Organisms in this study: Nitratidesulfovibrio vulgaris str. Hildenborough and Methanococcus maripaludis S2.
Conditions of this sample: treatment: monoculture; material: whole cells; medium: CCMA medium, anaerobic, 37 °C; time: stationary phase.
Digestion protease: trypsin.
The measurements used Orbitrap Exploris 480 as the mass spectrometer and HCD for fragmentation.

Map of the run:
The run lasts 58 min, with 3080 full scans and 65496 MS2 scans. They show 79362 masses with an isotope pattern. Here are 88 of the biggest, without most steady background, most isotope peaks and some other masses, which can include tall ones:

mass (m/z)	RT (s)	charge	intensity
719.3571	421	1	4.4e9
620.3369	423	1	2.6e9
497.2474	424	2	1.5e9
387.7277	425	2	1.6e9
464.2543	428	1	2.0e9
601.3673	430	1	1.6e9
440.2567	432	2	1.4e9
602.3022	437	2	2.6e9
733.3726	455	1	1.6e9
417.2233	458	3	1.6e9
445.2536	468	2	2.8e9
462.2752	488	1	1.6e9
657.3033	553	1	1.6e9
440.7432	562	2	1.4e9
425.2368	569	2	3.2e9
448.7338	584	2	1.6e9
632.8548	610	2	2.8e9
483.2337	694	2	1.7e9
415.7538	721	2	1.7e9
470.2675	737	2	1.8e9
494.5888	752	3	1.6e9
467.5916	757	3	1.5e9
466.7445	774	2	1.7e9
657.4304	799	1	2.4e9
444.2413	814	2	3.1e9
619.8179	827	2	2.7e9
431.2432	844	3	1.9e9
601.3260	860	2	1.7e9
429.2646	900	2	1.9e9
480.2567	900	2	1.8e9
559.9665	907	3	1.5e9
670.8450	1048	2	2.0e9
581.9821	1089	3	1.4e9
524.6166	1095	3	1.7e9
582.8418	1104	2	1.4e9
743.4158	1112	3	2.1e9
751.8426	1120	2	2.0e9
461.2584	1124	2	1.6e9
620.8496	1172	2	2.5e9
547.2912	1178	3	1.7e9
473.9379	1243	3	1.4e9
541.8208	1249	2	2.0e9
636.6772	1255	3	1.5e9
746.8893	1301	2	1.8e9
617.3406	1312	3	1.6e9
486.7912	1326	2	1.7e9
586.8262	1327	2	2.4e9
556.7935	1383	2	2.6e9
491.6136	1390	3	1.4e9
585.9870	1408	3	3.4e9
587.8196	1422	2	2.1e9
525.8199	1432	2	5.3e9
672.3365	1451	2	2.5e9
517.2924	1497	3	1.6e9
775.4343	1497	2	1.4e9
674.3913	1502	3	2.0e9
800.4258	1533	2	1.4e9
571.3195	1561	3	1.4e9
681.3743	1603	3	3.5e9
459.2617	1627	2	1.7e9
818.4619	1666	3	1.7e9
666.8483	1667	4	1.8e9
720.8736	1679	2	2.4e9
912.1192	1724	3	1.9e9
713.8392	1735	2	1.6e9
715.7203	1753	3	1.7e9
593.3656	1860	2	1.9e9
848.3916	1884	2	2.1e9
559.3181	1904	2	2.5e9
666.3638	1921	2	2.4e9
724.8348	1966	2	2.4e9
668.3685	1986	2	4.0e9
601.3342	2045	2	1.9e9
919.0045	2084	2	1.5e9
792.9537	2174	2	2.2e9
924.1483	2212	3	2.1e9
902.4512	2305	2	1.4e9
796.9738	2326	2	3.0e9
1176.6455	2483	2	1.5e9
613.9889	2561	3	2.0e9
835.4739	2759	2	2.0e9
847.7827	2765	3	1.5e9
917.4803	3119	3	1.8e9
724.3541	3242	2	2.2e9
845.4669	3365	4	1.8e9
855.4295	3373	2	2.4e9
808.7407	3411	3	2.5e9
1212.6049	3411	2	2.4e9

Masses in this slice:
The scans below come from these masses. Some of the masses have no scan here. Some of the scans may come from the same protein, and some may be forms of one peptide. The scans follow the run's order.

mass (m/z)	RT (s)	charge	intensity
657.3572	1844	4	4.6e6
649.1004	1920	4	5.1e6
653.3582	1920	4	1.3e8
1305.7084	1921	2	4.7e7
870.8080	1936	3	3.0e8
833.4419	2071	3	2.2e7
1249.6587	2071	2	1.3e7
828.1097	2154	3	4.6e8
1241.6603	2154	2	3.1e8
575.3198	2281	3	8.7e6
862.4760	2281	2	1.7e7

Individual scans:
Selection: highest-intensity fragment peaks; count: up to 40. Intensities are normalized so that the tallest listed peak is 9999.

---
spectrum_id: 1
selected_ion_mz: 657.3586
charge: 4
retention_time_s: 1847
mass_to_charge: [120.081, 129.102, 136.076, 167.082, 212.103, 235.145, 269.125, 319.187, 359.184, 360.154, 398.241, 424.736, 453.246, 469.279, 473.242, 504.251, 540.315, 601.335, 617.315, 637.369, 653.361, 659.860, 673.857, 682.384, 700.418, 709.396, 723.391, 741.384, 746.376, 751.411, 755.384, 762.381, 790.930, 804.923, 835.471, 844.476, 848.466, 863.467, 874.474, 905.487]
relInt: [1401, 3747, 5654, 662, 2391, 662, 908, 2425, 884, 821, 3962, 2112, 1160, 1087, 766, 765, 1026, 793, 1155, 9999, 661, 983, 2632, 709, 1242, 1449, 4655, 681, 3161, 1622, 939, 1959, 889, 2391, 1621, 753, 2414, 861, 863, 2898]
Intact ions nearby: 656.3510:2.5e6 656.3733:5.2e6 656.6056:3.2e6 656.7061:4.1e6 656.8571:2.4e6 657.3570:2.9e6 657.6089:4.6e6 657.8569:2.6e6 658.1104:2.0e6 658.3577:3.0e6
Marked peaks: 398.241 is y4, 469.279 is y5, 235.145 is y5²⁺, 540.315 is y6, 637.369 is y7, 319.187 is y7²⁺, 751.411 is y8, 848.466 is y9, 424.736 is y9²⁺, 905.487 is y10, 453.246 is y10²⁺, 504.251 is b4, 746.376 is b6, 874.474 is b7, 617.315 is b10²⁺, 673.857 is b11²⁺, 723.391 is b12²⁺, 804.923 is b13²⁺, 129.102 is y1-H2O, 212.103 is PN internal, 269.125 is GPN internal, 360.154 is PDF internal, 473.242 is PDFI internal, 120.081 is imm(F), 136.076 is imm(Y)
Plausible peptides:
  KM(+15.99)VEEIKPDFIVYIGPNPAAPGPK (99%)
Protein: F420-dependent methylenetetrahydromethanopterin dehydrogenase (mtd, Q6M099)

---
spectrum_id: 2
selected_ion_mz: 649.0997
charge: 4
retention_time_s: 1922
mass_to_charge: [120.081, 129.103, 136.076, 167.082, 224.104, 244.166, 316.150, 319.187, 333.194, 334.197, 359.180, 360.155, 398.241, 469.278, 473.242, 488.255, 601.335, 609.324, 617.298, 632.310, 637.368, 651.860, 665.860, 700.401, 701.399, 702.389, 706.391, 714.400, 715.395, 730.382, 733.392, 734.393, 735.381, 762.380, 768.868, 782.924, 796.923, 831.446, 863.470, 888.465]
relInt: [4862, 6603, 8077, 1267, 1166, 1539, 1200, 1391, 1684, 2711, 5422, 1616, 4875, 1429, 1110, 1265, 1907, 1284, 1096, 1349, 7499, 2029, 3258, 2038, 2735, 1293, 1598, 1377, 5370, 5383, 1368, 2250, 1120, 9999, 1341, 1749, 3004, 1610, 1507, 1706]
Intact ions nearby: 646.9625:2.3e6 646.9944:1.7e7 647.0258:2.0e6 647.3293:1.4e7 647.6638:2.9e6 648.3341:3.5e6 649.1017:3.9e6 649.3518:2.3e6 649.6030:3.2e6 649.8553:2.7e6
Against scan 1, the neutral mass is about 33.04 Da lighter. Shared peaks include that scan's y4, y5, y7 and y7²⁺.
Marked peaks: 244.166 is y2, 398.241 is y4, 469.278 is y5, 637.368 is y7, 319.187 is y7²⁺, 734.393 is y8, 831.446 is y9, 888.465 is y10, 488.255 is b4, 617.298 is b5, 730.382 is b6, 609.324 is b10²⁺, 665.860 is b11²⁺, 715.395 is b12²⁺, 796.923 is b13²⁺, 129.103 is y1-H2O, 359.180 is y8-NH3²⁺, 706.391 is b12-H2O²⁺, 702.389 is a6, 360.155 is PDF internal, 473.242 is PDFI internal, 120.081 is imm(F), 136.076 is imm(Y)
Plausible peptides:
  KMVEEIKPDFIVYIGPN(-17.03)PAAPGPK (75%)
Protein: F420-dependent methylenetetrahydromethanopterin dehydrogenase (mtd, Q6M099), if the peptide is right

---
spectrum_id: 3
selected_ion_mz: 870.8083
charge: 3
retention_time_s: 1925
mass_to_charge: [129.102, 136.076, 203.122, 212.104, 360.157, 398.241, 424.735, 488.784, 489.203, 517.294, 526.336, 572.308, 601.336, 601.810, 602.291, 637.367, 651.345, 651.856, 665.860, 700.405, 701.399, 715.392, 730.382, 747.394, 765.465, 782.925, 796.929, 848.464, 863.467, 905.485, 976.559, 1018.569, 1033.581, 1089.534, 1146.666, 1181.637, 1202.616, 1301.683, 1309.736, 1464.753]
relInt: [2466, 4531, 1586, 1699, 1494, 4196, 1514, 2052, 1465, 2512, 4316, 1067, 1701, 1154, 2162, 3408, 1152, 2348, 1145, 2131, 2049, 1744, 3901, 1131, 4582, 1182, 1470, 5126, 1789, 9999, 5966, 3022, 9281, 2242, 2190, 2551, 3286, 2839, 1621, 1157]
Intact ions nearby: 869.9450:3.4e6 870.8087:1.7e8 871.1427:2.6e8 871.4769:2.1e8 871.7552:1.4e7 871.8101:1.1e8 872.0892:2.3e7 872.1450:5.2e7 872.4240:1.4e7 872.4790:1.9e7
Marked peaks: -
Plausible peptides: not identified
Several fragments fit a peptide of similar m/z: MVEEIKPDFIVYIGPNPAAPGPKK (3+), giving 360.157 is b3, 489.203 is b4, 526.336 is y5, 730.382 is b6, 765.465 is y8, 976.559 is y10, 1033.581 is y11, 1089.534 is b9, 1146.666 is y12, 1202.616 is b10, 1301.683 is b11, 1464.753 is b12

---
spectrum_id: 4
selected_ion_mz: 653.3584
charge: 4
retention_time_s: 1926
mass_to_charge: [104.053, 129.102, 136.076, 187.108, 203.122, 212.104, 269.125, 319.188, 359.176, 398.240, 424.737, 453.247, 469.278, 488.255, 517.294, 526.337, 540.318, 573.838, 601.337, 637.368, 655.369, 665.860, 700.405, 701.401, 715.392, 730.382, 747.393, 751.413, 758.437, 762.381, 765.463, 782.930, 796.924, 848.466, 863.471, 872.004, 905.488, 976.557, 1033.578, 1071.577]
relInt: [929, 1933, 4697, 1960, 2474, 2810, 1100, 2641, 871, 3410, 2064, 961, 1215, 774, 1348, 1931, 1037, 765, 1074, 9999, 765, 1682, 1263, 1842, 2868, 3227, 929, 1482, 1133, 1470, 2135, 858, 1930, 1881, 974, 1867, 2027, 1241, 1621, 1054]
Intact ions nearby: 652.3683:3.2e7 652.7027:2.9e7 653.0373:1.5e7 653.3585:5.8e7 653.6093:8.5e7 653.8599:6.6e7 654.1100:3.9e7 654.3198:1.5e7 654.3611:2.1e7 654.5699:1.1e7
Relative to scan 1, the neutral mass is about 16.00 Da lighter. Shared peaks include that scan's y6, y7, y7²⁺, y8, y9, y9²⁺, y10 and y10²⁺. Shifted by that mass, divided by the ion's charge: that scan's b4 to 488.255, b6 to 730.382, b11²⁺ to 665.860, b12²⁺ to 715.392, b13²⁺ to 796.924.
Marked peaks: 398.240 is y4, 469.278 is y5, 540.318 is y6, 637.368 is y7, 319.188 is y7²⁺, 751.413 is y8, 848.466 is y9, 424.737 is y9²⁺, 905.488 is y10, 453.247 is y10²⁺, 488.255 is b4, 730.382 is b6, 665.860 is b11²⁺, 715.392 is b12²⁺, 796.924 is b13²⁺, 1071.577 is b19²⁺, 129.102 is y1-H2O, 212.104 is PN internal, 269.125 is GPN internal, 104.053 is imm(M), 136.076 is imm(Y)
Plausible peptides:
  KMVEEIKPDFIVYIGPNPAAPGPK (99%)
Protein: F420-dependent methylenetetrahydromethanopterin dehydrogenase (mtd, Q6M099)

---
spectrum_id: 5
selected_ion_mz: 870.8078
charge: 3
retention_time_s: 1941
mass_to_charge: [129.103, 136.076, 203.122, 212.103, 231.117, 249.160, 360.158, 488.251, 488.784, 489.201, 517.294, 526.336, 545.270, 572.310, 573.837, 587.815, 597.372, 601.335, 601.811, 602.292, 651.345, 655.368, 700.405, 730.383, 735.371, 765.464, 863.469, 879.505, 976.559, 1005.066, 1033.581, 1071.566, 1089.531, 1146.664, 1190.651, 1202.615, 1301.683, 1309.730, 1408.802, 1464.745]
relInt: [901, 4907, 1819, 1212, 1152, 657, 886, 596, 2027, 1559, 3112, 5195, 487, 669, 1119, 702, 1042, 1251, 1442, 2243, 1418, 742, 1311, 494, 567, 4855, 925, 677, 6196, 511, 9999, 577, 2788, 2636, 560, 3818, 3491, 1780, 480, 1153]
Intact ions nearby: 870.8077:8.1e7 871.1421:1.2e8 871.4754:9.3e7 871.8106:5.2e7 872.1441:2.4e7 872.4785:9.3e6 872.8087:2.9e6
Marked peaks: 526.336 is y5, 597.372 is y6, 765.464 is y8, 879.505 is y9, 976.559 is y10, 488.784 is y10²⁺, 1033.581 is y11, 517.294 is y11²⁺, 1146.664 is y12, 573.837 is y12²⁺, 1309.730 is y13, 655.368 is y13²⁺, 1408.802 is y14, 1005.066 is y19²⁺, 1190.651 is y22²⁺, 231.117 is b2, 360.158 is b3, 489.201 is b4, 602.292 is b5, 730.383 is b6, 1089.531 is b9, 545.270 is b9²⁺, 1202.615 is b10, 601.811 is b10²⁺, 1301.683 is b11, 651.345 is b11²⁺, 1464.745 is b12, 129.103 is y1-H2O, 203.122 is a2, 212.103 is PN internal, 488.251 is KPDF internal, 572.310 is PDFIV internal, 735.371 is PDFIVY internal, 136.076 is imm(Y)
Plausible peptides:
  MVEEIKPDFIVYIGPNPAAPGPKK (99%)
Protein: F420-dependent methylenetetrahydromethanopterin dehydrogenase (mtd, Q6M099)

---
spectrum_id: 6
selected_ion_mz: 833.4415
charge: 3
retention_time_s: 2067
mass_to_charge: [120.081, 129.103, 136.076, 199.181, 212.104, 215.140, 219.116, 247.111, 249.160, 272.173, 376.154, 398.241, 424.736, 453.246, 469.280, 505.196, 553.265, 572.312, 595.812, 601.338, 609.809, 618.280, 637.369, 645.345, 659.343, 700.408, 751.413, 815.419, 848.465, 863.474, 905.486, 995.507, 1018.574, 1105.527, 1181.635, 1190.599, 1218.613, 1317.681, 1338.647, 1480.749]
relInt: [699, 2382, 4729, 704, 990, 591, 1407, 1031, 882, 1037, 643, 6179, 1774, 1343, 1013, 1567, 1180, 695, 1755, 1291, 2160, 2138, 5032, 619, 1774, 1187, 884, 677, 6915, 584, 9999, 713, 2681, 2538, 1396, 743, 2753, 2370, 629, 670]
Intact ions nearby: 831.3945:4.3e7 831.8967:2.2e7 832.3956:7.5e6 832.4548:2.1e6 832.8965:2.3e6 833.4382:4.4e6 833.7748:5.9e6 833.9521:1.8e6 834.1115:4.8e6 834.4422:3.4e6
Relative to scan 1, this peptide measures about 128.10 Da lighter. The peaks in common include scan 1's y4, y5, y7, y8, y9, y9²⁺, y10 and y10²⁺. Moved by the same mass, divided by the ion's charge: scan 1's b4 to 376.154 (b3 here), b6 to 618.280 (b5 here), b10²⁺ to 553.265 (b9²⁺ here), b11²⁺ to 609.809 (b10²⁺ here), b12²⁺ to 659.343 (b11²⁺ here).
Marked peaks: 398.241 is y4, 469.280 is y5, 637.369 is y7, 751.413 is y8, 848.465 is y9, 424.736 is y9²⁺, 905.486 is y10, 453.246 is y10²⁺, 1018.574 is y11, 1181.635 is y12, 247.111 is b2, 376.154 is b3, 505.196 is b4, 618.280 is b5, 1105.527 is b9, 553.265 is b9²⁺, 1218.613 is b10, 609.809 is b10²⁺, 1317.681 is b11, 659.343 is b11²⁺, 1480.749 is b12, 129.103 is y1-H2O, 219.116 is a2, 212.104 is PN internal, 572.312 is PDFIV internal, 120.081 is imm(F), 136.076 is imm(Y)
Plausible peptides:
  M(+15.99)VEEIKPDFIVYIGPNPAAPGPK (99%)
Protein: F420-dependent methylenetetrahydromethanopterin dehydrogenase (mtd, Q6M099)

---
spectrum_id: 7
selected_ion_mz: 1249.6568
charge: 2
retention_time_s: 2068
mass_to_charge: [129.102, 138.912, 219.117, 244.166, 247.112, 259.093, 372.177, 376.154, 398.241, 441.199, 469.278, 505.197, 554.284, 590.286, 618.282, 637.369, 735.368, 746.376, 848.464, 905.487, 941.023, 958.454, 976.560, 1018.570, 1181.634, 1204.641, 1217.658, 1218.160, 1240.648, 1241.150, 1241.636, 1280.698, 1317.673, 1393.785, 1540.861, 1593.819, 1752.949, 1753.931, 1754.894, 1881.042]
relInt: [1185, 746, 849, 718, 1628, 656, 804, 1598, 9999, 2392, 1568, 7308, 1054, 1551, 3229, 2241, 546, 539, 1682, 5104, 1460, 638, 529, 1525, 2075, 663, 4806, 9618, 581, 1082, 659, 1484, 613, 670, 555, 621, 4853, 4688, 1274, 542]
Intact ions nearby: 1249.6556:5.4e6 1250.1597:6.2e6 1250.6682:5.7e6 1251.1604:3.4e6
The same neutral mass as scan 6, in a different charge state and at about the same time. Recurring here: that scan's b11, y4, y5, y7, y9, y10, y11 and y12.
Marked peaks: 244.166 is y2, 398.241 is y4, 469.278 is y5, 637.369 is y7, 848.464 is y9, 905.487 is y10, 1018.570 is y11, 1181.634 is y12, 1280.698 is y13, 1393.785 is y14, 1540.861 is y15, 1752.949 is y17, 1881.042 is y18, 941.023 is y18²⁺, 247.112 is b2, 376.154 is b3, 505.197 is b4, 618.282 is b5, 746.376 is b6, 958.454 is b8, 1317.673 is b11, 1593.819 is b13, 129.102 is y1-H2O, 441.199 is b4-CH4SO, 554.284 is b5-CH4SO, 219.117 is a2, 590.286 is a5, 1217.658 is precursor-CH4SO²⁺, 1240.648 is precursor-H2O²⁺, 1241.150 is precursor-NH3²⁺, 259.093 is EE internal, 372.177 is EEI internal, 735.368 is PDFIVY internal, 1218.160 is precursor-CH4SO²⁺ isotope
Plausible peptides:
  M(+15.99)VEEIKPDFIVYIGPNPAAPGPK (99%)
Protein: F420-dependent methylenetetrahydromethanopterin dehydrogenase (mtd, Q6M099)

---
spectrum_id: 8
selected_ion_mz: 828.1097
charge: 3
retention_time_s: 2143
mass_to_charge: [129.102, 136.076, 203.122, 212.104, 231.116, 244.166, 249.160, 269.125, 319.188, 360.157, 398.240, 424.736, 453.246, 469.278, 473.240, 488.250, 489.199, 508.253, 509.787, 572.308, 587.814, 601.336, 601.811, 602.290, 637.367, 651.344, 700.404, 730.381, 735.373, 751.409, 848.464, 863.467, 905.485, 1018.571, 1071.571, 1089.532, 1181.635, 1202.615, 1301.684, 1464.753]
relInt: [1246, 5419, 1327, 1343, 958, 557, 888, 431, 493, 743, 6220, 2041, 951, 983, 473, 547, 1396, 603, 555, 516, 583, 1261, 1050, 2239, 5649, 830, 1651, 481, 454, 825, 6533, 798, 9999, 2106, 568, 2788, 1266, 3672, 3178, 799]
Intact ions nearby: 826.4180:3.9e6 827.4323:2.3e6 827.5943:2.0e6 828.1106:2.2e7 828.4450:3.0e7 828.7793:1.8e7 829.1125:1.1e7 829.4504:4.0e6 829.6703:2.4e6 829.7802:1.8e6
Compared with scan 7, this peptide measures about 15.99 Da lighter. The peaks in common include that scan's y2, y4, y5, y7, y9, y10, y11 and y12. Moved by the same mass: scan 7's b2 to 231.116, b3 to 360.157, b4 to 489.199, b5 to 602.290, b6 to 730.381.
Marked peaks: 244.166 is y2, 398.240 is y4, 469.278 is y5, 637.367 is y7, 319.188 is y7²⁺, 751.409 is y8, 848.464 is y9, 424.736 is y9²⁺, 905.485 is y10, 453.246 is y10²⁺, 1018.571 is y11, 509.787 is y11²⁺, 1181.635 is y12, 231.116 is b2, 360.157 is b3, 489.199 is b4, 602.290 is b5, 730.381 is b6, 1089.532 is b9, 1202.615 is b10, 601.811 is b10²⁺, 1301.684 is b11, 651.344 is b11²⁺, 1464.753 is b12, 129.102 is y1-H2O, 203.122 is a2, 212.104 is PN internal, 269.125 is GPN internal, 473.240 is PDFI internal, 488.250 is KPDF internal, 572.308 is PDFIV internal, 735.373 is PDFIVY internal, 136.076 is imm(Y)
Plausible peptides:
  MVEEIKPDFIVYIGPNPAAPGPK (99%)
Protein: F420-dependent methylenetetrahydromethanopterin dehydrogenase (mtd, Q6M099)

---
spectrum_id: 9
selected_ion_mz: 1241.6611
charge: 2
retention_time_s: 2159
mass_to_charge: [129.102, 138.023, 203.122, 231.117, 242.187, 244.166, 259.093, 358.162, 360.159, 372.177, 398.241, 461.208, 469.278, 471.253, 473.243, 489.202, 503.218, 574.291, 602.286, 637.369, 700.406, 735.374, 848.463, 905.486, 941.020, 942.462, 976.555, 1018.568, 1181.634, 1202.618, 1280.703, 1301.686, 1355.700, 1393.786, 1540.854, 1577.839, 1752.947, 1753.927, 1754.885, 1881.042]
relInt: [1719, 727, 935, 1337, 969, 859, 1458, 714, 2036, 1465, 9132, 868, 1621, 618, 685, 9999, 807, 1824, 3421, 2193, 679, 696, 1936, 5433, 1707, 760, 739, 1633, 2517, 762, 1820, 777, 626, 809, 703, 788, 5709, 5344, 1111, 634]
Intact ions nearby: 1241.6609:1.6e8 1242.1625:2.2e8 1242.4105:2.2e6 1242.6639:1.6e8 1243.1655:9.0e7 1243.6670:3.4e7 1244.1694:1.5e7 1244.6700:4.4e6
The same neutral mass as scan 8, in a different charge state and at about the same time. Shared peaks include that scan's y2, y4, y5, y7, y9, y10, y11 and y12.
Marked peaks: 244.166 is y2, 398.241 is y4, 469.278 is y5, 637.369 is y7, 848.463 is y9, 905.486 is y10, 1018.568 is y11, 1181.634 is y12, 1280.703 is y13, 1393.786 is y14, 1540.854 is y15, 1752.947 is y17, 1881.042 is y18, 941.020 is y18²⁺, 231.117 is b2, 360.159 is b3, 489.202 is b4, 602.286 is b5, 942.462 is b8, 1202.618 is b10, 1301.686 is b11, 1577.839 is b13, 129.102 is y1-H2O, 203.122 is a2, 461.208 is a4, 574.291 is a5, 242.187 is IK internal, 259.093 is EE internal, 358.162 is VEE internal, 372.177 is EEI internal, 473.243 is PDFI internal, 735.374 is PDFIVY internal
Plausible peptides:
  MVEEIKPDFIVYIGPNPAAPGPK (99%)
Protein: F420-dependent methylenetetrahydromethanopterin dehydrogenase (mtd, Q6M099)

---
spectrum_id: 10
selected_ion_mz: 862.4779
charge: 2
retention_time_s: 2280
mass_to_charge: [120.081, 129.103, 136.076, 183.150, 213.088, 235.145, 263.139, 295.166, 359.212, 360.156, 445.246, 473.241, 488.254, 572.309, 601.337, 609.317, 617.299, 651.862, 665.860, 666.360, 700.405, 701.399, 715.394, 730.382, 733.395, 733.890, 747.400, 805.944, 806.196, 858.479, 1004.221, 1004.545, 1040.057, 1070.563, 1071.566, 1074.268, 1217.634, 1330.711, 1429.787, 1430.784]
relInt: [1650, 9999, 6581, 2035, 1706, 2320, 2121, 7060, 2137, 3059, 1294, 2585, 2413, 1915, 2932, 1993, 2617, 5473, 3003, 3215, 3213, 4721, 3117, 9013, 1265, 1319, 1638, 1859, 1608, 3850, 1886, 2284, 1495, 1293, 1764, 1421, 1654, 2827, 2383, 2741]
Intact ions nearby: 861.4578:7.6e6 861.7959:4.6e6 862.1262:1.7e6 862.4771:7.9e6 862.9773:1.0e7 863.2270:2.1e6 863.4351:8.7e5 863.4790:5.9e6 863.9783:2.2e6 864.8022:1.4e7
Relative to scan 4, this peptide measures about 886.46 Da lighter. The peaks in common include scan 4's b4, b6, b11²⁺ and b12²⁺.
Marked peaks: 295.166 is y2, 359.212 is b3, 488.254 is b4, 617.299 is b5, 730.382 is b6, 858.479 is b7, 1070.563 is b9, 1217.634 is b10, 609.317 is b10²⁺, 1330.711 is b11, 665.860 is b11²⁺, 1429.787 is b12, 715.394 is b12²⁺, 213.088 is PD internal, 235.145 is VY-CO internal, 263.139 is VY internal, 360.156 is PDF internal, 473.241 is PDFI internal, 572.309 is PDFIV internal, 120.081 is imm(F), 136.076 is imm(Y), 666.360 is b11²⁺ isotope, 1430.784 is b12 isotope
Plausible peptides:
  KMVEEIKPDFIVYI (99%)
Protein: F420-dependent methylenetetrahydromethanopterin dehydrogenase (mtd, Q6M099)

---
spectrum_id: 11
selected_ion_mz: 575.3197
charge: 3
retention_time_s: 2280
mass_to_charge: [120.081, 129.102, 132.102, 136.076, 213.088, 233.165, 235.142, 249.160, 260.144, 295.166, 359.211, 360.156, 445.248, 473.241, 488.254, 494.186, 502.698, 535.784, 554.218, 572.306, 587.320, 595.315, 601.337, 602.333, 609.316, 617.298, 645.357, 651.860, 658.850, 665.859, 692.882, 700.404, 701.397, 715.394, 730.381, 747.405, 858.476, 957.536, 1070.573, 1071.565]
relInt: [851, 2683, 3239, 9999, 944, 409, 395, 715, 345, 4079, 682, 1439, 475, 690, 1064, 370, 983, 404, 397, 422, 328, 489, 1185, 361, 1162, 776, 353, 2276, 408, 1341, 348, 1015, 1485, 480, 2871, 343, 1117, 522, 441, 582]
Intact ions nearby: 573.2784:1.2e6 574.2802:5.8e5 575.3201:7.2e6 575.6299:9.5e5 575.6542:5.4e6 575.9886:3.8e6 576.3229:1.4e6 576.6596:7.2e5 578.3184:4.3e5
Same neutral mass as scan 10, in a different charge state and at about the same time. Recurring here: scan 10's b4, b5, b6, b7, b10²⁺, b11²⁺, b12²⁺ and y2.
Marked peaks: 132.102 is y1, 295.166 is y2, 260.144 is b2, 359.211 is b3, 488.254 is b4, 617.298 is b5, 730.381 is b6, 858.476 is b7, 535.784 is b9²⁺, 609.316 is b10²⁺, 665.859 is b11²⁺, 715.394 is b12²⁺, 213.088 is PD internal, 360.156 is MVE internal, 473.241 is PDFI internal, 572.306 is PDFIV internal, 120.081 is imm(F), 136.076 is imm(Y)
Plausible peptides:
  KMVEEIKPDFIVYI (99%)
Protein: F420-dependent methylenetetrahydromethanopterin dehydrogenase (mtd, Q6M099)

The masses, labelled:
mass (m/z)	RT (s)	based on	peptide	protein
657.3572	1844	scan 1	KM(+15.99)VEEIKPDFIVYIGPNPAAPGPK	mtd
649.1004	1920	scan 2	KMVEEIKPDFIVYIGPN(-17.03)PAAPGPK (uncertain)	mtd, if the peptide is right
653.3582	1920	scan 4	KMVEEIKPDFIVYIGPNPAAPGPK	mtd
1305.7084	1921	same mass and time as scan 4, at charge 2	KMVEEIKPDFIVYIGPNPAAPGPK	mtd
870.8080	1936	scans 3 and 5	MVEEIKPDFIVYIGPNPAAPGPKK	mtd
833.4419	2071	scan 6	M(+15.99)VEEIKPDFIVYIGPNPAAPGPK	mtd
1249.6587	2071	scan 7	M(+15.99)VEEIKPDFIVYIGPNPAAPGPK	mtd
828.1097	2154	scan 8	MVEEIKPDFIVYIGPNPAAPGPK	mtd
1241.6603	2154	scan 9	MVEEIKPDFIVYIGPNPAAPGPK	mtd
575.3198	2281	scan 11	KMVEEIKPDFIVYI	mtd
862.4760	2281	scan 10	KMVEEIKPDFIVYI	mtd

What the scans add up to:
- Scans 1, 4, 5, 6, 7, 8, 9, 10 and 11: 4 peptides of F420-dependent methylenetetrahydromethanopterin dehydrogenase (mtd, Q6M099). These scans cover residues 54-78 of its 277 residues. Scan 2 may belong here too.